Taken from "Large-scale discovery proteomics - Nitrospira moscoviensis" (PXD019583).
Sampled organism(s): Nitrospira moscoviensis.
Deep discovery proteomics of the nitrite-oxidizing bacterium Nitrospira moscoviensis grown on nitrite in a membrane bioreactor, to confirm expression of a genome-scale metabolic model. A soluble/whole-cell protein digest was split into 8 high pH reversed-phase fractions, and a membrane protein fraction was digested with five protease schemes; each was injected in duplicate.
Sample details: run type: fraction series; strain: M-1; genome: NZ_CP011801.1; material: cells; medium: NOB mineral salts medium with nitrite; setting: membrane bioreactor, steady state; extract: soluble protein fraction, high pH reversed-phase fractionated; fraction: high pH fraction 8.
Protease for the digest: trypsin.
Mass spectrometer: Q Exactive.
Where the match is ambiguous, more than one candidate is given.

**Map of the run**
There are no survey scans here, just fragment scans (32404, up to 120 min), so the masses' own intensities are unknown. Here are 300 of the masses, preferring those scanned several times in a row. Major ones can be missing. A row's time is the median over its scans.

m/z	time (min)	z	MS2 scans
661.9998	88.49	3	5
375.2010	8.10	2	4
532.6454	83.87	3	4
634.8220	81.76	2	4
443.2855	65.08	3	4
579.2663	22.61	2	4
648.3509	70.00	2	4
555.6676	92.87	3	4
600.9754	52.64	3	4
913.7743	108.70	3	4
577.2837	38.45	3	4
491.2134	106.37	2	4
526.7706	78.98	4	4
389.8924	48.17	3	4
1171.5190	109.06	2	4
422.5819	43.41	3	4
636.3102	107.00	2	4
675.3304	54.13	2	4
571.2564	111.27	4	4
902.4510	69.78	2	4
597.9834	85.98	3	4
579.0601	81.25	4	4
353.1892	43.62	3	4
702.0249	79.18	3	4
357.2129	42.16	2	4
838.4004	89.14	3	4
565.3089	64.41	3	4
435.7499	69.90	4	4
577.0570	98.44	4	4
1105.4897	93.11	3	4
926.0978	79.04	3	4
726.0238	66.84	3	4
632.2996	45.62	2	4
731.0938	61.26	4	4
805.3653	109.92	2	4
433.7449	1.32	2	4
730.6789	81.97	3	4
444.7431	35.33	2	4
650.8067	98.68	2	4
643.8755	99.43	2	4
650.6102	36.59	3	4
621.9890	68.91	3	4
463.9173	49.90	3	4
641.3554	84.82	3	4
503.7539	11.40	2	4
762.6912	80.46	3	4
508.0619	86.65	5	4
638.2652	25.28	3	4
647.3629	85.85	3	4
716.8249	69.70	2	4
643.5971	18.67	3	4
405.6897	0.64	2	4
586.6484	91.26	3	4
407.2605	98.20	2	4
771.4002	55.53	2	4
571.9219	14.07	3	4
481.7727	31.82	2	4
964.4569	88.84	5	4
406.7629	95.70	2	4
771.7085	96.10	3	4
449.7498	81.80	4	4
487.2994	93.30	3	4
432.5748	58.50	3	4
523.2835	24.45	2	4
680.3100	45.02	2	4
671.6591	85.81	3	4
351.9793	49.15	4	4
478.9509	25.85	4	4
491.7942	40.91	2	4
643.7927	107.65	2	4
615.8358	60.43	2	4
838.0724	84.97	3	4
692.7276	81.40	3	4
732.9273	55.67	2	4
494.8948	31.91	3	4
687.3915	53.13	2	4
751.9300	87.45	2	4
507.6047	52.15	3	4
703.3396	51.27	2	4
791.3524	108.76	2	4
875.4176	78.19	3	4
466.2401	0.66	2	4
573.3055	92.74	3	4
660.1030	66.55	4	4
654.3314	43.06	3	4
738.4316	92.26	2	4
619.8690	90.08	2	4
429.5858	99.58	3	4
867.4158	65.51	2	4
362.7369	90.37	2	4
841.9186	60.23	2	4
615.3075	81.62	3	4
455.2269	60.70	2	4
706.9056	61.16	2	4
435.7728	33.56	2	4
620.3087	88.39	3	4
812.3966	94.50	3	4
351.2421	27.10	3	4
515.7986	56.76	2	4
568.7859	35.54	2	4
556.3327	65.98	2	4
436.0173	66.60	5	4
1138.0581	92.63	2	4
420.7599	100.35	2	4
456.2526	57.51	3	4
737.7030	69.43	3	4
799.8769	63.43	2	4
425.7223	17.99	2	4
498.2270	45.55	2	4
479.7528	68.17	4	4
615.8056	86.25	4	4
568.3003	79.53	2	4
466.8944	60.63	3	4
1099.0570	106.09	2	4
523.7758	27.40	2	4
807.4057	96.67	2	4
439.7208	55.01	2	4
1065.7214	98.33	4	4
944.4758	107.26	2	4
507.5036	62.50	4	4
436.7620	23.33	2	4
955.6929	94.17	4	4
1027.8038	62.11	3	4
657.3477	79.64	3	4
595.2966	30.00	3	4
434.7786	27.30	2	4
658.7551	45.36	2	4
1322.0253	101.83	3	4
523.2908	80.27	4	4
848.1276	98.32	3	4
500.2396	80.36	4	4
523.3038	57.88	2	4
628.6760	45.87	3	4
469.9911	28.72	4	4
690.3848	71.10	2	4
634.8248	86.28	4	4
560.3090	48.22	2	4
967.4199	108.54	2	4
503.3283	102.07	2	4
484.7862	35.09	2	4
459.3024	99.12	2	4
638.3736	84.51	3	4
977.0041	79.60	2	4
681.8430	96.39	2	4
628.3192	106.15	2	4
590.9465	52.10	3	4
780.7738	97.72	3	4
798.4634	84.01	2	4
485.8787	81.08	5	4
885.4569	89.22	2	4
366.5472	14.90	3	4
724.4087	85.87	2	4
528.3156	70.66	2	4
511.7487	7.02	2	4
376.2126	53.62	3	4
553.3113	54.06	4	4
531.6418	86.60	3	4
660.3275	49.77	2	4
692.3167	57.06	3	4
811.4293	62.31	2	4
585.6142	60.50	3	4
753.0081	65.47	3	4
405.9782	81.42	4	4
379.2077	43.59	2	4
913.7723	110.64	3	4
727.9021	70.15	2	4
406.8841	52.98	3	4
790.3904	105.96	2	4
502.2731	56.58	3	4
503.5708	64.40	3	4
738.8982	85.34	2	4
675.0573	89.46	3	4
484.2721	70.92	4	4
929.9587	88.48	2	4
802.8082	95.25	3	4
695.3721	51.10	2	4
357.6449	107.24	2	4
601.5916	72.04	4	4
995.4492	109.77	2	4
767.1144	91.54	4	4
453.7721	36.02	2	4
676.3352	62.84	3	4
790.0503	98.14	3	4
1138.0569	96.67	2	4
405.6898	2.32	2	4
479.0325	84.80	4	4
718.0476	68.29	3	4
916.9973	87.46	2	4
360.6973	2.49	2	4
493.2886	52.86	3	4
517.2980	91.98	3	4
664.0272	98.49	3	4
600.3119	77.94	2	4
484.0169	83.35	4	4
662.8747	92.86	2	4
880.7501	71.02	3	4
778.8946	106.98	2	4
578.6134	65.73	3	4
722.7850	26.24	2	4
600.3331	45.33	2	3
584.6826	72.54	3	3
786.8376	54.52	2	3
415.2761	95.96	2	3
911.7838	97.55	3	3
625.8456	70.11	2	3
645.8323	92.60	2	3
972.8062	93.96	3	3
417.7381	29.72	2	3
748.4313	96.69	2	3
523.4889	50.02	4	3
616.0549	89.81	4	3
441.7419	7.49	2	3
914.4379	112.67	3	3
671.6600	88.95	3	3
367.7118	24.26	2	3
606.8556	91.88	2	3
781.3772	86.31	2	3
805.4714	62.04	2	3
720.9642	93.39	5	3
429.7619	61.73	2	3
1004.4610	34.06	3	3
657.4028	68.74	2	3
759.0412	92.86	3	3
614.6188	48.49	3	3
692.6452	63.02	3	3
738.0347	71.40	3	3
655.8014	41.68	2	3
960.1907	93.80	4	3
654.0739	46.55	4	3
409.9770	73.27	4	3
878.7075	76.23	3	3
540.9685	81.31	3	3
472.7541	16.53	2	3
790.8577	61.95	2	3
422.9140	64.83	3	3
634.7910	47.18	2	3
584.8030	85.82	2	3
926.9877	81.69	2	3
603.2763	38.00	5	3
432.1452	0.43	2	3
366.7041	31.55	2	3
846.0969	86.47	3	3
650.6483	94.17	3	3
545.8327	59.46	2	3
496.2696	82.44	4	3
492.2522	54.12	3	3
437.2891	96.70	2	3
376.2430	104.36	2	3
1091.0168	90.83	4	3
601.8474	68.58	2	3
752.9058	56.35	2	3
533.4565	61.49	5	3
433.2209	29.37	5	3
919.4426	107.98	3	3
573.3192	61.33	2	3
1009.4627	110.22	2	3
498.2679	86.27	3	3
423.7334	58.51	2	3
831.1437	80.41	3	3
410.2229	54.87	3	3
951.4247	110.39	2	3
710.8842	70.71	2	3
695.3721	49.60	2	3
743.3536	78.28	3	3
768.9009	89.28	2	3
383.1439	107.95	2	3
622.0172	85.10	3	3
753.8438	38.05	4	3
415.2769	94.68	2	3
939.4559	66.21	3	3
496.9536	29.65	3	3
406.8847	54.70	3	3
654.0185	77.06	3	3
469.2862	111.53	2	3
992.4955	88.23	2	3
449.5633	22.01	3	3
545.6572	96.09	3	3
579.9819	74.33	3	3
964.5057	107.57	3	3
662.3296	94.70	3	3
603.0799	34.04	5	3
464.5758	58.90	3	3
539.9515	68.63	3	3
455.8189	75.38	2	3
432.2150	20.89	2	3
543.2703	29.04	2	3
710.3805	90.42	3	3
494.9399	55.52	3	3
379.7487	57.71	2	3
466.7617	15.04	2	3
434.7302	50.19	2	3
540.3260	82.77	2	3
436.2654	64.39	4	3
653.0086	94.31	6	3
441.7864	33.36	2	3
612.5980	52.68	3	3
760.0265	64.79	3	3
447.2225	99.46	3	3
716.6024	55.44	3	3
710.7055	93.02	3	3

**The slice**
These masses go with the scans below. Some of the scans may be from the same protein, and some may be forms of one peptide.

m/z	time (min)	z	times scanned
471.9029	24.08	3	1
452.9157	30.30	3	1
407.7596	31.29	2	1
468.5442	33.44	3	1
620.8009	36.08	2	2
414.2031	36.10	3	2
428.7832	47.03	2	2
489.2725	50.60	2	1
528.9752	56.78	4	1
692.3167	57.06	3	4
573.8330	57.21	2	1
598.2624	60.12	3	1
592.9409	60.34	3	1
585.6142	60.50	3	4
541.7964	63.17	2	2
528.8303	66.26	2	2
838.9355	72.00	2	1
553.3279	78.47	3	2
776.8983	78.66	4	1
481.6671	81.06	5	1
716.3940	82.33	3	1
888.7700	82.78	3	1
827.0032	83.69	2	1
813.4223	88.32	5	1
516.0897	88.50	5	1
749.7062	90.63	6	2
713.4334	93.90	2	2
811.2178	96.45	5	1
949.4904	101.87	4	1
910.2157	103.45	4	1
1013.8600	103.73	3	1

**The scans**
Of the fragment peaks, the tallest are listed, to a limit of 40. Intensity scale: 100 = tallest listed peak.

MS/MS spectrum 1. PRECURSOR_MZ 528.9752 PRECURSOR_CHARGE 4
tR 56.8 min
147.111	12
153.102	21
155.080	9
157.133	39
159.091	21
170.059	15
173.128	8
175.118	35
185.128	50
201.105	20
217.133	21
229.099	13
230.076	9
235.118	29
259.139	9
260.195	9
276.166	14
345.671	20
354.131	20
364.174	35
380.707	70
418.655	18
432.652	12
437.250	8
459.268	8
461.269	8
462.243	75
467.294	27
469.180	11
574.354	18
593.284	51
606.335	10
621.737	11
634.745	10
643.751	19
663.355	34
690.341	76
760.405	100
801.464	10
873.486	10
Top candidate: HPFWEETNESKPMWTR, carrying a calcium ion in place of two protons (+37.947 Da) at an undetermined site [about even]
Protein: Putative Nitrite oxidoreductase, alpha subunit (NITMOv2_4538, A0A0K2GJY5), if the peptide is right
Identified fragments:
- y1, 175.12
- y2, 276.17
- y3, 462.24
- y4, 593.28
- y5, 690.34
- y5++, 345.67
- b2, 235.12
- b6++, 432.65
- y2-NH3, 259.14
- b3-H2O, 364.17
- imm. W, 159.09

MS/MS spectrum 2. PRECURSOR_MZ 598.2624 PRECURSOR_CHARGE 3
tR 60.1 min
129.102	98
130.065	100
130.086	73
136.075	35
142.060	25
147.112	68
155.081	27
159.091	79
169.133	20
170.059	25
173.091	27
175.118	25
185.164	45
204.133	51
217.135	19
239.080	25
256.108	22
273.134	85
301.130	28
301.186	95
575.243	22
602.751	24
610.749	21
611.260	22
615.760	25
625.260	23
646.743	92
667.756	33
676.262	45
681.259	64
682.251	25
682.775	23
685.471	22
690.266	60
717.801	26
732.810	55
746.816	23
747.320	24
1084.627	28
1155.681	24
Top candidate: NWLMPMHQTDSLPGK plus a calcium ion in place of two protons (+37.947 Da), site not determined [about even]
Protein: Putative Nitrite oxidoreductase, alpha subunit (NITMOv2_4538, A0A0K2GJY5), if the peptide is right
Identified fragments:
- y1, 147.11
- y2, 204.13
- y3, 301.19
- b2, 301.13
- b10++, 646.74
- b11++, 690.27
- b12++, 746.82
- y1-H2O, 129.10
- y1-NH3, 130.09
- y11-H2O++, 615.76
- b11-H2O++, 681.26
- a2, 273.13
- PG internal, 155.08
- imm. W, 159.09
- b12++ isotope, 747.32

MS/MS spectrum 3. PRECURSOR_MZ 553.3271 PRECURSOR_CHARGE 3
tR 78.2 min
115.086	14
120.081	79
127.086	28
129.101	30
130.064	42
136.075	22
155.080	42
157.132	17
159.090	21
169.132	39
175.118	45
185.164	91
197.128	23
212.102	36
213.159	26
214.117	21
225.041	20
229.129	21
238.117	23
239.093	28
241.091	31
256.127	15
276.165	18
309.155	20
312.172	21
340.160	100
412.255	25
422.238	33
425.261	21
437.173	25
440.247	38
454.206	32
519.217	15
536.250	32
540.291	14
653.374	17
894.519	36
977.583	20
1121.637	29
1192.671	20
Top candidate: VLGPVANLGLALDIHR [almost certain]
Protein: N-acetyltransferase domain-containing protein (NITMOv2_3388, A0A0K2GFN9)
Identified fragments:
- y1, 175.12
- y2, 312.17
- y3, 425.26
- y4, 540.29
- y5, 653.37
- y8, 894.52
- y10, 1121.64
- y11, 1192.67
- b2, 213.16
- a2, 185.16

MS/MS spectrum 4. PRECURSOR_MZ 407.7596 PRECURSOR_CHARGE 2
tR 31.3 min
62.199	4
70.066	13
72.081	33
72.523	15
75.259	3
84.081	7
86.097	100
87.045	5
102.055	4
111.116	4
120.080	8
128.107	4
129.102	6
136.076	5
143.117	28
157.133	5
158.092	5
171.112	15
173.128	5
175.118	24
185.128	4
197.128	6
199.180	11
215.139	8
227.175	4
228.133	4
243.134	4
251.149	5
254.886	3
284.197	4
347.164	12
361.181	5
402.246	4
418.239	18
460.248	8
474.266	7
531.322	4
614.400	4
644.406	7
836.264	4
Top candidate: AVLLGSVR [almost certain]
Protein: Pantothenate synthetase (panC, A0A0K2G7K0)
Identified fragments:
- y1, 175.12
- y4, 418.24
- y5, 531.32
- y6, 644.41
- b2, 171.11
- b3, 284.20
- y1-NH3, 158.09
- a2, 143.12
- LL-CO internal, 199.18
- LL internal, 227.18
- imm. V, 72.08
- imm. L/I, 86.10

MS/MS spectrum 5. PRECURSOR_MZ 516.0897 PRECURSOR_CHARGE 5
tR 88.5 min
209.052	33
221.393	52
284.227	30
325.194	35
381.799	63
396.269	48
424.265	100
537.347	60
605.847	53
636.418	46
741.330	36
Top candidate: RPAVIVVQEWWGLTDHIKDIAK with an M+2 precursor [about even]
Protein: Dienelactone hydrolase-like enzyme (NITMOv2_1414, A0A0K2GA41), if the peptide is right
Identified fragments:
- y11++, 605.85
- b3, 325.19
- b4, 424.27
- b5, 537.35
- b6, 636.42
- a4, 396.27

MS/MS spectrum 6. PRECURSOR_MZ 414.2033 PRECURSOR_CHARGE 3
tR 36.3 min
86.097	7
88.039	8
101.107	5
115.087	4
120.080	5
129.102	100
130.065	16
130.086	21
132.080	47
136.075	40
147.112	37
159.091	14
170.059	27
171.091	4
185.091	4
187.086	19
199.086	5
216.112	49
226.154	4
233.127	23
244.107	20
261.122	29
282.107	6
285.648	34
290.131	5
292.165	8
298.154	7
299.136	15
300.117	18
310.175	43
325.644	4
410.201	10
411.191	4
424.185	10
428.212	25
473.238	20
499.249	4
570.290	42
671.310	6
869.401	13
Top candidate: GWKPSDPYYK [almost certain]
Protein: Putative Nitrite oxidoreductase, alpha subunit (NITMOv2_4538, A0A0K2GJY5)
Identified fragments:
- y1, 147.11
- y2, 310.18
- y3, 473.24
- y4, 570.29
- y4++, 285.65
- y7, 869.40
- y8++, 499.25
- b2, 244.11
- b6, 671.31
- y1-H2O, 129.10
- y1-NH3, 130.09
- y2-H2O, 292.17
- a2, 216.11
- PS internal, 185.09
- KP internal, 226.15
- PY-CO internal, 233.13
- PY internal, 261.12
- PSD-H2O internal, 282.11
- PSD internal, 300.12
- PYY internal, 424.19
- KPSD internal, 428.21
- imm. D, 88.04
- imm. K, 101.11
- imm. Y, 136.08
- imm. W, 159.09

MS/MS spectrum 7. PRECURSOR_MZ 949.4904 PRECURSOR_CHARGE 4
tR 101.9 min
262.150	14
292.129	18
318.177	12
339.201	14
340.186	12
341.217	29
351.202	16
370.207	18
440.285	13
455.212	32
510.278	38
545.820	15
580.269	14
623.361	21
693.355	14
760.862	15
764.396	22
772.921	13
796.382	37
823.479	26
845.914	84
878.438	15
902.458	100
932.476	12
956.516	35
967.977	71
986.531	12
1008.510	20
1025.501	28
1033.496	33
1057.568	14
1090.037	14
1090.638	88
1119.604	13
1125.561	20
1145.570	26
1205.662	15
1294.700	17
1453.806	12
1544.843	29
Top candidate: REQAGQPAGLHPYDAVLMMLAPLEDPGLTVLPTHR with an M+1 precursor [highly likely]
Protein: DUF1015 domain-containing protein (NITMOv2_3738, A0A0K2GH05)
Identified fragments:
- y4, 510.28
- y5, 623.36
- y7, 823.48
- y10, 1090.64
- y10++, 545.82
- y11, 1205.66
- y14, 1544.84
- y14++, 772.92
- b10, 1008.51
- b11, 1145.57
- b14++, 760.86
- b15++, 796.38
- b16++, 845.91
- b17++, 902.46
- b18++, 967.98
- b19++, 1033.50
- b20++, 1090.04
- b21++, 1125.56
- PAGL internal, 339.20
- PLE internal, 340.19
- PLED internal, 455.21

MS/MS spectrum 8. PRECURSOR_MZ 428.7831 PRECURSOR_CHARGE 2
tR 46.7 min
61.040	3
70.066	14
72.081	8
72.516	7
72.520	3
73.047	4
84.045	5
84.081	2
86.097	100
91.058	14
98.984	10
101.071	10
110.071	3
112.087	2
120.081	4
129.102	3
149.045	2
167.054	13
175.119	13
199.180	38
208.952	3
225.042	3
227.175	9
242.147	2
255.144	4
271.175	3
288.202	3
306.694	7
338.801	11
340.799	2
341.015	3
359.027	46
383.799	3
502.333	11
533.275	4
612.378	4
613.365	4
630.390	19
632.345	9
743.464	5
Top candidate: LLQTLLR [almost certain]
Protein: UvrABC system protein A (uvrA, A0A0K2G7P1)
Identified fragments:
- y1, 175.12
- y2, 288.20
- y4, 502.33
- y5, 630.39
- b2, 227.18
- y2-NH3, 271.18
- y5-H2O, 612.38
- y5-NH3, 613.37
- y5-H2O++, 306.69
- a2, 199.18
- LQ internal, 242.15
- imm. Q-NH3, 84.05
- imm. L/I, 86.10
- imm. Q, 101.07
- imm. R-NH3, 112.09

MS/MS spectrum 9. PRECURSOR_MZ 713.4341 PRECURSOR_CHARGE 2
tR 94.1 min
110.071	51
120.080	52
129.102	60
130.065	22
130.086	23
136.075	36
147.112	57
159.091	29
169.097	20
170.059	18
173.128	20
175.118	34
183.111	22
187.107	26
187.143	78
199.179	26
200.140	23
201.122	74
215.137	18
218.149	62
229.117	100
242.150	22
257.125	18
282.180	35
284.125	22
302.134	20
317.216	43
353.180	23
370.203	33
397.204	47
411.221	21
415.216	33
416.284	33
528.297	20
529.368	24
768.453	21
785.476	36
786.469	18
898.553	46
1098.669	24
Top candidate: LDVSLLQQLVVAK [almost certain]
Protein: DUF1015 domain-containing protein (NITMOv2_3738, A0A0K2GH05)
Identified fragments:
- y1, 147.11
- y2, 218.15
- y3, 317.22
- y4, 416.28
- y5, 529.37
- y7, 785.48
- y10, 1098.67
- b2, 229.12
- b4, 415.22
- b5, 528.30
- y1-H2O, 129.10
- y1-NH3, 130.09
- y2-H2O, 200.14
- y7-NH3, 768.45
- b4-H2O, 397.20
- a2, 201.12
- VS-H2O internal, 169.10
- VS internal, 187.11
- LQ internal, 242.15
- QQ internal, 257.13
- DVS-H2O internal, 284.13
- DVS internal, 302.13
- LQQ internal, 370.20

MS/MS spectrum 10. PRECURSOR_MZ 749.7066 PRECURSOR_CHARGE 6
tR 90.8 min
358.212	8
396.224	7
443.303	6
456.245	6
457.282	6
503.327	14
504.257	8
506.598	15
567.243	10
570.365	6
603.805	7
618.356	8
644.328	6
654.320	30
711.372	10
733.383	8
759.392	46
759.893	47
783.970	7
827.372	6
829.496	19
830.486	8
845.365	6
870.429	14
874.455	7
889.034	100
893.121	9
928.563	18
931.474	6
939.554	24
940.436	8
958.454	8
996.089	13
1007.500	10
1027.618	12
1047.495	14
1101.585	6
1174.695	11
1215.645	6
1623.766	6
Top candidate: EGPEATPYLPNAIFTTNPFVRPDDYGIPITAQHHDDKTVR [highly likely]
Protein: Putative Nitrite oxidoreductase, alpha subunit (NITMOv2_4538, A0A0K2GJY5)
Identified fragments:
- y4, 503.33
- y5, 618.36
- y6, 733.38
- y7, 870.43
- y8, 1007.50
- y8++, 504.26
- y10++, 603.81
- y11++, 654.32
- y13++, 759.39
- y13+++, 506.60
- y23+++, 893.12
- b8, 845.37
- b9, 958.45
- y3-NH3, 358.21
- b6-H2O, 567.24
- b9-H2O, 940.44
- LPNA internal, 396.22
- y13++ isotope, 759.89

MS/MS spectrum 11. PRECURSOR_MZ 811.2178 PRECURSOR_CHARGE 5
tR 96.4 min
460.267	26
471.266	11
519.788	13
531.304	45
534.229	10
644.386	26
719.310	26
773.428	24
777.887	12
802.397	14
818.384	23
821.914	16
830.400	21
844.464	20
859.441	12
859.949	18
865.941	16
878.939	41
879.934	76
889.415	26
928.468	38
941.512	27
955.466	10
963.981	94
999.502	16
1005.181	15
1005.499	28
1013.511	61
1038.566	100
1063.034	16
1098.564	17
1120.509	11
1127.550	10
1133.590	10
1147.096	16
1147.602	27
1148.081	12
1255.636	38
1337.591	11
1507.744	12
Top candidate: GFANLEQHIANAQAHGVPAVVAVNAFRDDPPAELAWVR with an M+1 precursor [highly likely]
Protein: Formate--tetrahydrofolate ligase (fhs, A0A0K2GHY3)
Identified fragments:
- y3, 460.27
- y4, 531.30
- y5, 644.39
- y6, 773.43
- y7, 844.46
- y8, 941.51
- y8++, 471.27
- y9, 1038.57
- y9++, 519.79
- y14++, 821.91
- y15++, 878.94
- y21++, 1147.10
- b16++, 830.40
- b17++, 879.93
- b18++, 928.47
- b19++, 963.98
- b20++, 1013.51
- b21++, 1063.03
- b22++, 1098.56
- b23++, 1148.08
- b29+++, 1005.18
- y13-NH3++, 777.89
- b19-NH3++, 955.47
- FRDD internal, 534.23
- y21++ isotope, 1147.60

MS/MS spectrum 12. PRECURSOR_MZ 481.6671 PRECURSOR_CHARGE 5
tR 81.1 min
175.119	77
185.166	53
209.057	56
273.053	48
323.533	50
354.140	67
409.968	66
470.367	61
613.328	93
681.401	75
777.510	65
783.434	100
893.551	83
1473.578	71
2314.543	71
Top candidate: EKRPAVIVVQEWWGLTDHIK [about even]
Protein: Dienelactone hydrolase-like enzyme (NITMOv2_1414, A0A0K2GA41), if the peptide is right
Identified fragments:
- y5, 613.33
- y7, 783.43
- b6, 681.40
- b8, 893.55
- TDH internal, 354.14

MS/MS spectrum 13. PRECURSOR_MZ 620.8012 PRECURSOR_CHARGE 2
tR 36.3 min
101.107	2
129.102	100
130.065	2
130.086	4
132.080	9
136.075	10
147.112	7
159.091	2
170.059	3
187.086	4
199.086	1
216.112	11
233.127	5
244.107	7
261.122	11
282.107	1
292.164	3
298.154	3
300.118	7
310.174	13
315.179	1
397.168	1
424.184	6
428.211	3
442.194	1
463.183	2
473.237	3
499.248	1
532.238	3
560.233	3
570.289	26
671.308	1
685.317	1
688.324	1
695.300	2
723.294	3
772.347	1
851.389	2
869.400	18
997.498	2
Same neutral mass as scan 6, in a different charge state and at about the same time. Recurring here: that scan's b2, b6, y1, y2, y3, y4, y7 and y8++.
Top candidate: GWKPSDPYYK [almost certain]
Protein: Putative Nitrite oxidoreductase, alpha subunit (NITMOv2_4538, A0A0K2GJY5)
Identified fragments:
- y1, 147.11
- y2, 310.17
- y3, 473.24
- y4, 570.29
- y5, 685.32
- y6, 772.35
- y7, 869.40
- y8, 997.50
- y8++, 499.25
- b2, 244.11
- b6, 671.31
- y1-H2O, 129.10
- y1-NH3, 130.09
- y2-H2O, 292.16
- y7-H2O, 851.39
- a2, 216.11
- PSD-H2O internal, 282.11
- PSD internal, 300.12
- PSDP internal, 397.17
- PYY internal, 424.18
- KPSD internal, 428.21
- SDPY internal, 463.18
- PSDPY internal, 560.23
- PSDPYY internal, 723.29
- imm. K, 101.11
- imm. Y, 136.08
- imm. W, 159.09

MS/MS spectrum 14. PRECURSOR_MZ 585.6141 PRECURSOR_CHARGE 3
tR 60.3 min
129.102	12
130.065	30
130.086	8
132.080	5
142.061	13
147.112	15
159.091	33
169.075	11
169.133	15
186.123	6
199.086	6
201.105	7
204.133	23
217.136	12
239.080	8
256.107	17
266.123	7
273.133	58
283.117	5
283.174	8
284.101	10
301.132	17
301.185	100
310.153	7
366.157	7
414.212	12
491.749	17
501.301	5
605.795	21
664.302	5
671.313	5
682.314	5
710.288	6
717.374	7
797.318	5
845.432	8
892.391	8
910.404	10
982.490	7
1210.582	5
Top candidate: NWLMPMHQTDSLPGK [almost certain]
Protein: Putative Nitrite oxidoreductase, alpha subunit (NITMOv2_4538, A0A0K2GJY5)
Identified fragments:
- y1, 147.11
- y2, 204.13
- y3, 301.19
- y5, 501.30
- y7, 717.37
- y8, 845.43
- y9, 982.49
- y9++, 491.75
- y11, 1210.58
- y11++, 605.80
- y12++, 671.31
- b3, 414.21
- b7, 910.40
- y1-H2O, 129.10
- y1-NH3, 130.09
- y2-H2O, 186.12
- y3-H2O, 283.17
- b2-H2O, 283.12
- b2-NH3, 284.10
- b7-H2O, 892.39
- a2, 273.13
- HQ internal, 266.12
- PMH internal, 366.16
- PMHQTD internal, 710.29
- imm. W, 159.09

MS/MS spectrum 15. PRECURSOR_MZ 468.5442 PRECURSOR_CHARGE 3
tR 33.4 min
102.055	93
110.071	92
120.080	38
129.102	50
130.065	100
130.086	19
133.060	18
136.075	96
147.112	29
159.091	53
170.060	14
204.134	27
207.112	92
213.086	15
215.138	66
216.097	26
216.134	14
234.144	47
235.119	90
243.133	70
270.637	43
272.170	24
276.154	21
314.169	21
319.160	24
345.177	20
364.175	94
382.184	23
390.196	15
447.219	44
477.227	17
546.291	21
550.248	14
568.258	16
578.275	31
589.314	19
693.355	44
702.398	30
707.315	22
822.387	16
Top candidate: HPFWEETNESK [almost certain]
Protein: Putative Nitrite oxidoreductase, alpha subunit (NITMOv2_4538, A0A0K2GJY5)
Identified fragments:
- y1, 147.11
- y2, 234.14
- y4, 477.23
- y5, 578.28
- y6, 707.32
- b2, 235.12
- b3, 382.18
- b4, 568.26
- y1-H2O, 129.10
- y1-NH3, 130.09
- y2-H2O, 216.13
- y3-H2O, 345.18
- b3-H2O, 364.18
- b4-H2O, 550.25
- imm. E, 102.06
- imm. H, 110.07
- imm. F, 120.08
- imm. W, 159.09

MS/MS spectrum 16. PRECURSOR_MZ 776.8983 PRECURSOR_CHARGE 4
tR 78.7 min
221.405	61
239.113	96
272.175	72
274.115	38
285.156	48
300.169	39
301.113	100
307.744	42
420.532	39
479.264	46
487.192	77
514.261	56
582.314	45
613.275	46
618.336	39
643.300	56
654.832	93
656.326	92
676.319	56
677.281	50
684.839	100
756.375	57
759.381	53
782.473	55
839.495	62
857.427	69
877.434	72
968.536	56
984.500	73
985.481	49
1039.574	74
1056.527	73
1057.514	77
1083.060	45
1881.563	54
Top candidate: NADWIIDLGPEGGDRGGEIVAEGPPKEIAK with an M+1 precursor [about even]
Protein: UvrABC system protein A (uvrA, A0A0K2G7P1), if the peptide is right
Identified fragments:
- y7, 782.47
- y8, 839.50
- y9, 968.54
- y10, 1039.57
- b3, 301.11
- b4, 487.19

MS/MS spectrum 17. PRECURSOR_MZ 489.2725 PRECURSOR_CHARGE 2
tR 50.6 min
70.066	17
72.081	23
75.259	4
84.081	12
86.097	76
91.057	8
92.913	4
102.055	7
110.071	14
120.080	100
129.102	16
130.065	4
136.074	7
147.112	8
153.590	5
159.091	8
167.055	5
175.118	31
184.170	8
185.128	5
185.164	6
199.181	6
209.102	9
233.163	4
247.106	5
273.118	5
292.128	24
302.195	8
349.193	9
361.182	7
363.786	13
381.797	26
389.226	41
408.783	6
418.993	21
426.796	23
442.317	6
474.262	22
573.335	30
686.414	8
Top candidate: SGFIVLADR [almost certain]
Protein: Thymidylate kinase (tmk, A0A0K2GJK2)
Identified fragments:
- y1, 175.12
- y3, 361.18
- y4, 474.26
- y5, 573.34
- y6, 686.41
- b3, 292.13
- y2-NH3, 273.12
- LA internal, 185.13
- imm. V, 72.08
- imm. L/I, 86.10
- imm. F, 120.08

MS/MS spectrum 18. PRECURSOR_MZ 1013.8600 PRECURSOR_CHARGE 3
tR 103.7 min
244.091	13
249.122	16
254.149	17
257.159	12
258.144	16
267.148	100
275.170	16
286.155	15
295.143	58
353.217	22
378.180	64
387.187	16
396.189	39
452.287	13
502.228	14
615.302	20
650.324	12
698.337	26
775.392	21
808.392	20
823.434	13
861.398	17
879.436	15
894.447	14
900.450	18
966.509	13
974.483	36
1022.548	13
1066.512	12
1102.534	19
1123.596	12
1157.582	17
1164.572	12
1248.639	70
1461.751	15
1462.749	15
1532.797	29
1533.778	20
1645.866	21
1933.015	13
Top candidate: FFTVADLSEVWVIANVPEKDVEYIQK [highly likely]
Protein: Putative Cation efflux system protein CzcB (NITMOv2_3909, A0A0K2GH59)
Identified fragments:
- y2, 275.17
- y7, 894.45
- y8, 1022.55
- y10, 1248.64
- y12, 1461.75
- y13, 1532.80
- y14, 1645.87
- y14++, 823.43
- y19++, 1123.60
- b2, 295.14
- b3, 396.19
- y2-H2O, 257.16
- y2-NH3, 258.14
- b3-H2O, 378.18
- a2, 267.15
- FT internal, 249.12
- VW internal, 286.16
- TVAD internal, 387.19
- SEVW internal, 502.23
- y12 isotope, 1462.75

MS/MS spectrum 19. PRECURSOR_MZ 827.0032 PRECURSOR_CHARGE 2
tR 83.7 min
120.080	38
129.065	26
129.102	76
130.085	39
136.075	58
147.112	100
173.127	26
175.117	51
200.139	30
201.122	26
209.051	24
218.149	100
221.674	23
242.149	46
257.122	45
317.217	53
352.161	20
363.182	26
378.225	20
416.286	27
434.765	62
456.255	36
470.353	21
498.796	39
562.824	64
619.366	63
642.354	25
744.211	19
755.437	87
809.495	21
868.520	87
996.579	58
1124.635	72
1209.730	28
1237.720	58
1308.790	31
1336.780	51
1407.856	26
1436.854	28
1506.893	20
Against scan 9, this peptide measures about 227.14 Da heavier. The peaks in common include that scan's y1, y2, y3 and y4. Moved by the same mass: that scan's b2 to 456.26 (b4 here), b4 to 642.35 (b6 here), b5 to 755.44 (b7 here).
Top candidate: ARLDVSLLQQLVVAK [almost certain]
Protein: DUF1015 domain-containing protein (NITMOv2_3738, A0A0K2GH05)
Identified fragments:
- y1, 147.11
- y2, 218.15
- y3, 317.22
- y4, 416.29
- b4, 456.26
- b6, 642.35
- b7, 755.44
- b7++, 378.23
- b8, 868.52
- b8++, 434.77
- b9, 996.58
- b9++, 498.80
- b10, 1124.64
- b10++, 562.82
- b11, 1237.72
- b11++, 619.37
- b12, 1336.78
- b14, 1506.89
- y1-H2O, 129.10
- y1-NH3, 130.09
- y2-H2O, 200.14
- y2-NH3, 201.12
- y13-H2O, 1407.86
- a11, 1209.73
- a12, 1308.79
- LQ internal, 242.15
- QQ internal, 257.12

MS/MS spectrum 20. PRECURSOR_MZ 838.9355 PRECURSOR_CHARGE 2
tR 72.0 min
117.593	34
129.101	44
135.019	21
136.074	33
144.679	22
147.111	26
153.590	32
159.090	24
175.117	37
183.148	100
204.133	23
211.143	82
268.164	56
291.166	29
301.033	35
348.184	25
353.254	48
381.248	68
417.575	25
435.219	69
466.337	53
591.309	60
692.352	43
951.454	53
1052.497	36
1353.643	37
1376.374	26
Top candidate: IPLGLMTC[Carbamidomethyl]VTGVSGSGK [almost certain]
Protein: UvrABC system protein A (uvrA, A0A0K2G7P1)
Identified fragments:
- y1, 147.11
- y2, 204.13
- y3, 291.17
- y4, 348.18
- y5, 435.22
- y7, 591.31
- y8, 692.35
- y10, 951.45
- y11, 1052.50
- y14, 1353.64
- b2, 211.14
- b4, 381.25
- y1-H2O, 129.10
- a2, 183.15
- a4, 353.25
- PLG internal, 268.16

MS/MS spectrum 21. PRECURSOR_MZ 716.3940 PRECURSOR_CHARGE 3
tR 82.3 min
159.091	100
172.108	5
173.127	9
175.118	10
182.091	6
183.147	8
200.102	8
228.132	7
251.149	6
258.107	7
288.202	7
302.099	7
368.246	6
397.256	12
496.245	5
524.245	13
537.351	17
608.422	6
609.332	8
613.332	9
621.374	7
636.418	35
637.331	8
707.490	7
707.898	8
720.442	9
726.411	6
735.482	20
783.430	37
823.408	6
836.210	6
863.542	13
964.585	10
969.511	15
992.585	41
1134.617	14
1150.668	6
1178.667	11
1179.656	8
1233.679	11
Top candidate: RPAVIVVQEWWGLTDHIK [almost certain]
Protein: Dienelactone hydrolase-like enzyme (NITMOv2_1414, A0A0K2GA41)
Identified fragments:
- y3, 397.26
- y5, 613.33
- y6, 726.41
- y7, 783.43
- y8, 969.51
- b5, 537.35
- b6, 636.42
- b7, 735.48
- b7++, 368.25
- b8, 863.54
- b9, 992.59
- b10, 1178.67
- a6, 608.42
- a7, 707.49
- a9, 964.59
- a10, 1150.67
- VQ internal, 228.13
- HI internal, 251.15
- QE internal, 258.11
- imm. W, 159.09

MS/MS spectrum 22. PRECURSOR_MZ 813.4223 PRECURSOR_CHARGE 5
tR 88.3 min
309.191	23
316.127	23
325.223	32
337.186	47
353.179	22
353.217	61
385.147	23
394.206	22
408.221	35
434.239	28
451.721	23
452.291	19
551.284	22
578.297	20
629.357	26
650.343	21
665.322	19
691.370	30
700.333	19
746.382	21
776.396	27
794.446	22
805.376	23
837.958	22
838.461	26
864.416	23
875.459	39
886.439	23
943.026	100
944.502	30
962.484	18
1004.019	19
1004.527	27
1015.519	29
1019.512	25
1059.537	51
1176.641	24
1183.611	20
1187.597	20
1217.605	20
Top candidate: no confident match

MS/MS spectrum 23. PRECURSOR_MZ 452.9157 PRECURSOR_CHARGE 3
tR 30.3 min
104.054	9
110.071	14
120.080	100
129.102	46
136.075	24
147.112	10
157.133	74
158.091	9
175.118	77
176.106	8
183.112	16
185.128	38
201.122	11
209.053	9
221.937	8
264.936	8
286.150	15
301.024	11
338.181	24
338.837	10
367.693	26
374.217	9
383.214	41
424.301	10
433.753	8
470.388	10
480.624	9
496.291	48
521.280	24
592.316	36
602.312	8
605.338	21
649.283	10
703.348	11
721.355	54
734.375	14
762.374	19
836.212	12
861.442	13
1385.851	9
Top candidate: FTDRELVIAHR [almost certain]
Protein: UvrABC system protein A (uvrA, A0A0K2G7P1)
Identified fragments:
- y1, 175.12
- y3, 383.21
- y4, 496.29
- y10++, 605.34
- b5, 649.28
- b6, 762.37
- b7, 861.44
- y1-NH3, 158.09
- a6, 734.38
- imm. H, 110.07
- imm. F, 120.08

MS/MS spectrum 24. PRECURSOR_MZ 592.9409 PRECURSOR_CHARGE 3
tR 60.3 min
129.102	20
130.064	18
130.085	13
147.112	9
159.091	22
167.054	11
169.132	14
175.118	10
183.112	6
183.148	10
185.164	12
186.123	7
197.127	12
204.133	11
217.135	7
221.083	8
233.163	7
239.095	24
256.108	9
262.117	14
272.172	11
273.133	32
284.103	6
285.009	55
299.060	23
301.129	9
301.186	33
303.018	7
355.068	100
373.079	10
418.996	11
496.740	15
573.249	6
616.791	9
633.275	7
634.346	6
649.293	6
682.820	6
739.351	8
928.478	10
Top candidate: NWLMPMHQTDSLPGK, carrying a sodium ion in place of a proton (+21.982 Da) at an undetermined site [about even]
Protein: Putative Nitrite oxidoreductase, alpha subunit (NITMOv2_4538, A0A0K2GJY5), if the peptide is right
Identified fragments:
- y1, 147.11
- y2, 204.13
- y3, 301.19
- y7, 739.35
- y11++, 616.79
- b2, 301.13
- y1-H2O, 129.10
- y1-NH3, 130.09
- y2-H2O, 186.12
- b2-NH3, 284.10
- a2, 273.13
- imm. W, 159.09

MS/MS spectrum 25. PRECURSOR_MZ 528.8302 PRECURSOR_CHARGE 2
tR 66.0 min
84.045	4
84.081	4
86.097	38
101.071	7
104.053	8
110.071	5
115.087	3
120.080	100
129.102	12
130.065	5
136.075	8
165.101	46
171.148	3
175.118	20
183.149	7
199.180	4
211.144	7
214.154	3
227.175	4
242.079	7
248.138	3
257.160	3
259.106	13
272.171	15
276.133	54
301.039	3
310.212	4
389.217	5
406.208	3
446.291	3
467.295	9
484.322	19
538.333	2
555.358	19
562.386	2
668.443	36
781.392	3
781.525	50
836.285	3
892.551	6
Top candidate: FQILAPIVR [almost certain]
Protein: UvrABC system protein A (uvrA, A0A0K2G7P1)
Identified fragments:
- y1, 175.12
- y4, 484.32
- y5, 555.36
- y6, 668.44
- y7, 781.53
- b2, 276.13
- b3, 389.22
- y2-NH3, 257.16
- y4-NH3, 467.30
- y5-NH3, 538.33
- y8-NH3, 892.55
- b2-NH3, 259.11
- a2, 248.14
- PI-CO internal, 183.15
- IL-CO internal, 199.18
- PI internal, 211.14
- IL internal, 227.18
- PIV internal, 310.21
- imm. Q-NH3, 84.05
- imm. L/I, 86.10
- imm. Q, 101.07
- imm. F, 120.08

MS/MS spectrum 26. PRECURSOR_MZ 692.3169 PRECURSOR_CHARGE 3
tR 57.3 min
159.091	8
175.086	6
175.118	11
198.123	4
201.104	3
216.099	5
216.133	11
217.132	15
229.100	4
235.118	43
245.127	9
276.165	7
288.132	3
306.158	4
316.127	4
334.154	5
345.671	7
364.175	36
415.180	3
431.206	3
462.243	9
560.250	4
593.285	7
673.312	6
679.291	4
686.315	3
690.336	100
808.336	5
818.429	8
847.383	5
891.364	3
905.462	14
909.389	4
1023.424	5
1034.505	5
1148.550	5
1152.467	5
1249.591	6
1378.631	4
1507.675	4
Against scan 15, the neutral mass is about 671.32 Da heavier. Recurring here: that scan's b2. Shifted by that mass: that scan's y1 to 818.43 (y6 here), y2 to 905.46 (y7 here), y4 to 1148.55 (y9 here), y5 to 1249.59 (y10 here), y6 to 1378.63 (y11 here).
Top candidate: HPFWEETNESKPMWTR [almost certain]
Protein: Putative Nitrite oxidoreductase, alpha subunit (NITMOv2_4538, A0A0K2GJY5)
Identified fragments:
- y1, 175.12
- y2, 276.17
- y3, 462.24
- y4, 593.29
- y5, 690.34
- y5++, 345.67
- y6, 818.43
- y7, 905.46
- y8, 1034.51
- y9, 1148.55
- y10, 1249.59
- y11, 1378.63
- y12, 1507.68
- y13++, 847.38
- b2, 235.12
- y5-NH3, 673.31
- b3-H2O, 364.18
- b5-H2O, 679.29
- b6-H2O, 808.34
- b7-H2O, 909.39
- b8-H2O, 1023.42
- b9-H2O, 1152.47
- precursor-H2O+++, 686.32
- SK-H2O internal, 198.12
- PM-CO internal, 201.10
- TN internal, 216.10
- SK internal, 216.13
- PF-CO internal, 217.13
- PM internal, 229.10
- PF internal, 245.13
- WT internal, 288.13
- FW-CO internal, 306.16
- WE internal, 316.13
- FW internal, 334.15
- PMW internal, 415.18
- PFW internal, 431.21
- PFWE internal, 560.25
- imm. W, 159.09

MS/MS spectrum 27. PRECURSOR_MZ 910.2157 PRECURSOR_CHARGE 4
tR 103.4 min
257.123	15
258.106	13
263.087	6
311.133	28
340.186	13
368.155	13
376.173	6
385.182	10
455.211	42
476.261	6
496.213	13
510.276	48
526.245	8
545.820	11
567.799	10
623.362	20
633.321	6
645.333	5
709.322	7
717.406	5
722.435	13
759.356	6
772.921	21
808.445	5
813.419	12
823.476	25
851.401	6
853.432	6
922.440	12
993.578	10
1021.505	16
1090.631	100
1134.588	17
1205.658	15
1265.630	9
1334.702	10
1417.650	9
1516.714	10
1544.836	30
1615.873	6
Top candidate: EQAGQPAGLHPYDAVLMMLAPLEDPGLTVLPTHR [highly likely]
Protein: DUF1015 domain-containing protein (NITMOv2_3738, A0A0K2GH05)
Identified fragments:
- y4, 510.28
- y5, 623.36
- y6, 722.44
- y7, 823.48
- y9, 993.58
- y10, 1090.63
- y10++, 545.82
- y11, 1205.66
- y12, 1334.70
- y14, 1544.84
- y14++, 772.92
- y15, 1615.87
- y15++, 808.45
- b2, 258.11
- b3-H2O, 311.13
- b4-H2O, 368.16
- b5-H2O, 496.21
- b14-H2O, 1417.65
- b14-H2O++, 709.32
- b15-H2O, 1516.71
- b15-NH3++, 759.36
- QAG internal, 257.12
- MM internal, 263.09
- PLE internal, 340.19
- LMM internal, 376.17
- QAGQ internal, 385.18
- PLED internal, 455.21
- PAGLH internal, 476.26

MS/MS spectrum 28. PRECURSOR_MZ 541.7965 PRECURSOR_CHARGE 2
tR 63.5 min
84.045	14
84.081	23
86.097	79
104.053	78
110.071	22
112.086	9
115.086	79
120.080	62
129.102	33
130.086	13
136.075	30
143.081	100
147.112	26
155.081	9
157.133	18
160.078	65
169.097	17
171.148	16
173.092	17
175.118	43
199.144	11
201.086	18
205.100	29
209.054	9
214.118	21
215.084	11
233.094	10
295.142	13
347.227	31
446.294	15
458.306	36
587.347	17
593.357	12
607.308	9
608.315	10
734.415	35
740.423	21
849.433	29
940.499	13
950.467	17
Top candidate: AAAEFFVSLK [almost certain]
Protein: UvrABC system protein A (uvrA, A0A0K2G7P1)
Identified fragments:
- y1, 147.11
- y3, 347.23
- y4, 446.29
- y5, 593.36
- y6, 740.42
- y8, 940.50
- b2, 143.08
- b3, 214.12
- y1-H2O, 129.10
- y1-NH3, 130.09
- a2, 115.09
- AE-CO internal, 173.09
- AE internal, 201.09
- FF internal, 295.14
- imm. E-H2O, 84.05
- imm. K-NH3, 84.08
- imm. L/I, 86.10
- imm. F, 120.08

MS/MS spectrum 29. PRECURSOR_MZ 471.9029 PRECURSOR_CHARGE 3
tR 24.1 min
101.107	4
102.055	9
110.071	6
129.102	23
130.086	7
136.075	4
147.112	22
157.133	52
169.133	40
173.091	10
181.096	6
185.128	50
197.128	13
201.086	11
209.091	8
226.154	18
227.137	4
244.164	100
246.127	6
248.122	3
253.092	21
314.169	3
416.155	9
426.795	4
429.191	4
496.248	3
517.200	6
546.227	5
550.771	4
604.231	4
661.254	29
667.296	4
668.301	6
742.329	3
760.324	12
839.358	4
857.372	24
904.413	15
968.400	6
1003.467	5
Top candidate: no peptide assigned

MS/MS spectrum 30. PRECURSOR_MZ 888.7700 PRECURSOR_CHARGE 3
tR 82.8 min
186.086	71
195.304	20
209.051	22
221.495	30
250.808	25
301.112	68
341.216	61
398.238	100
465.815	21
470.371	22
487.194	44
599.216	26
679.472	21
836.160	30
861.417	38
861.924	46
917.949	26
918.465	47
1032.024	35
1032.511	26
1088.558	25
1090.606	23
Top candidate: NADWIIDLGPEGGDRGGEIVAEGPPK with an M+2 precursor [highly likely]
Protein: UvrABC system protein A (uvrA, A0A0K2G7P1)
Identified fragments:
- y3, 341.22
- y4, 398.24
- y18++, 861.42
- y21++, 1032.02
- y22++, 1088.56
- b2, 186.09
- b3, 301.11
- b4, 487.19
- y18++ isotope, 861.92

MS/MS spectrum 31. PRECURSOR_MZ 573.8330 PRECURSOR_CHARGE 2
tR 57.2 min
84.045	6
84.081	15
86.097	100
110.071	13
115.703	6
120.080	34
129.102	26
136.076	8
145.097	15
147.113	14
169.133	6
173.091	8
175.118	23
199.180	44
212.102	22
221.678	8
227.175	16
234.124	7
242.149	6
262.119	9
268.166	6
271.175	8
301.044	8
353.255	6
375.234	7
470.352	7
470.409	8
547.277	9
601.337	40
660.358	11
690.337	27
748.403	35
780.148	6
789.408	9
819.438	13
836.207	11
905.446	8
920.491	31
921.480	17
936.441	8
Top candidate: LLTAFGGAGLAR [highly likely]
Protein: N-acetyltransferase domain-containing protein (NITMOv2_3388, A0A0K2GFN9)
Identified fragments:
- y1, 175.12
- y7, 601.34
- y8, 748.40
- y9, 819.44
- y10, 920.49
- b2, 227.18
- b7, 660.36
- a2, 199.18
- TA-CO internal, 145.10
- TA internal, 173.09
- AGL internal, 242.15
- FGG internal, 262.12
- imm. L/I, 86.10
- imm. F, 120.08

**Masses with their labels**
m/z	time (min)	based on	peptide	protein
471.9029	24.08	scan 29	unknown	-
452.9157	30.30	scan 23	FTDRELVIAHR	uvrA
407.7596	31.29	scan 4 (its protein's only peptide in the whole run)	AVLLGSVR	panC (rests on one peptide)
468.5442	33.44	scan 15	HPFWEETNESK	Putative Nitrite oxidoreductase, alpha subunit (A0A0K2GJY5)
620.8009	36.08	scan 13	GWKPSDPYYK	Putative Nitrite oxidoreductase, alpha subunit (A0A0K2GJY5)
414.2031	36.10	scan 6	GWKPSDPYYK	Putative Nitrite oxidoreductase, alpha subunit (A0A0K2GJY5)
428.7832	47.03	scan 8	LLQTLLR	uvrA
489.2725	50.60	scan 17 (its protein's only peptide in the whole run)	SGFIVLADR	tmk (rests on one peptide)
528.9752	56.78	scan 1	HPFWEETNESKPMWTR with a calcium ion in place of two protons (+37.947 Da); the site is not settled (only a guess)	Putative Nitrite oxidoreductase, alpha subunit (A0A0K2GJY5), if the peptide is right
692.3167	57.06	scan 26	HPFWEETNESKPMWTR	Putative Nitrite oxidoreductase, alpha subunit (A0A0K2GJY5)
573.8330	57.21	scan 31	LLTAFGGAGLAR	N-acetyltransferase domain-containing protein (A0A0K2GFN9)
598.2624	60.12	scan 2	NWLMPMHQTDSLPGK plus a calcium ion in place of two protons (+37.947 Da), site not determined (only a guess)	Putative Nitrite oxidoreductase, alpha subunit (A0A0K2GJY5), if the peptide is right
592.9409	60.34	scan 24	NWLMPMHQTDSLPGK and a sodium ion in place of a proton (+21.982 Da), position not fixed by the fragments (only a guess)	Putative Nitrite oxidoreductase, alpha subunit (A0A0K2GJY5), if the peptide is right
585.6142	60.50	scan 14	NWLMPMHQTDSLPGK	Putative Nitrite oxidoreductase, alpha subunit (A0A0K2GJY5)
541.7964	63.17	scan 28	AAAEFFVSLK	uvrA
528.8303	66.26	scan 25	FQILAPIVR	uvrA
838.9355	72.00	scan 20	IPLGLMTC[Carbamidomethyl]VTGVSGSGK	uvrA
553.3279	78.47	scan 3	VLGPVANLGLALDIHR	N-acetyltransferase domain-containing protein (A0A0K2GFN9)
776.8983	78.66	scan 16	NADWIIDLGPEGGDRGGEIVAEGPPKEIAK with an M+1 precursor (uncertain)	uvrA, if the peptide is right
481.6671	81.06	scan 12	EKRPAVIVVQEWWGLTDHIK (uncertain)	Dienelactone hydrolase-like enzyme (A0A0K2GA41), if the peptide is right
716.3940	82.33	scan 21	RPAVIVVQEWWGLTDHIK	Dienelactone hydrolase-like enzyme (A0A0K2GA41)
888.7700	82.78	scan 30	NADWIIDLGPEGGDRGGEIVAEGPPK with an M+2 precursor	uvrA
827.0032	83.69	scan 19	ARLDVSLLQQLVVAK	DUF1015 domain-containing protein (A0A0K2GH05)
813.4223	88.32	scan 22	unknown	-
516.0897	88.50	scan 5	RPAVIVVQEWWGLTDHIKDIAK with an M+2 precursor (uncertain)	Dienelactone hydrolase-like enzyme (A0A0K2GA41), if the peptide is right
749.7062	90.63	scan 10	EGPEATPYLPNAIFTTNPFVRPDDYGIPITAQHHDDKTVR	Putative Nitrite oxidoreductase, alpha subunit (A0A0K2GJY5)
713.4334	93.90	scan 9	LDVSLLQQLVVAK	DUF1015 domain-containing protein (A0A0K2GH05)
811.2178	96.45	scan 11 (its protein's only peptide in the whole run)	GFANLEQHIANAQAHGVPAVVAVNAFRDDPPAELAWVR with an M+1 precursor	fhs (rests on one peptide)
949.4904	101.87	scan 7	REQAGQPAGLHPYDAVLMMLAPLEDPGLTVLPTHR with an M+1 precursor	DUF1015 domain-containing protein (A0A0K2GH05)
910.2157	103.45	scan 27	EQAGQPAGLHPYDAVLMMLAPLEDPGLTVLPTHR	DUF1015 domain-containing protein (A0A0K2GH05)
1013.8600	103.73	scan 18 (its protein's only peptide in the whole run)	FFTVADLSEVWVIANVPEKDVEYIQK	Putative Cation efflux system protein CzcB (A0A0K2GH59) (rests on one peptide)

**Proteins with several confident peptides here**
- Scans 3 and 31: 2 peptides of N-acetyltransferase domain-containing protein (NITMOv2_3388, A0A0K2GFN9). These scans cover residues 152-179 of its 346 residues.
- Scans 6, 10, 13, 14, 15 and 26: 5 peptides of Putative Nitrite oxidoreductase, alpha subunit (NITMOv2_4538, A0A0K2GJY5). These scans cover residues 805-820, 845-884, 984-993 and 1059-1073 of its 1145 residues. Scans 1, 2 and 24 may belong here too.
- Scans 7, 9, 19 and 27: 4 peptides of DUF1015 domain-containing protein (NITMOv2_3738, A0A0K2GH05). These scans cover residues 235-269 and 351-365 of its 440 residues.
- Scans 8, 20, 23, 25, 28 and 30: 6 peptides of UvrABC system protein A (uvrA, A0A0K2G7P1). These scans cover residues 149-157, 335-355, 424-430, 525-541 and 791-816 of its 836 residues. Scan 16 may belong here too.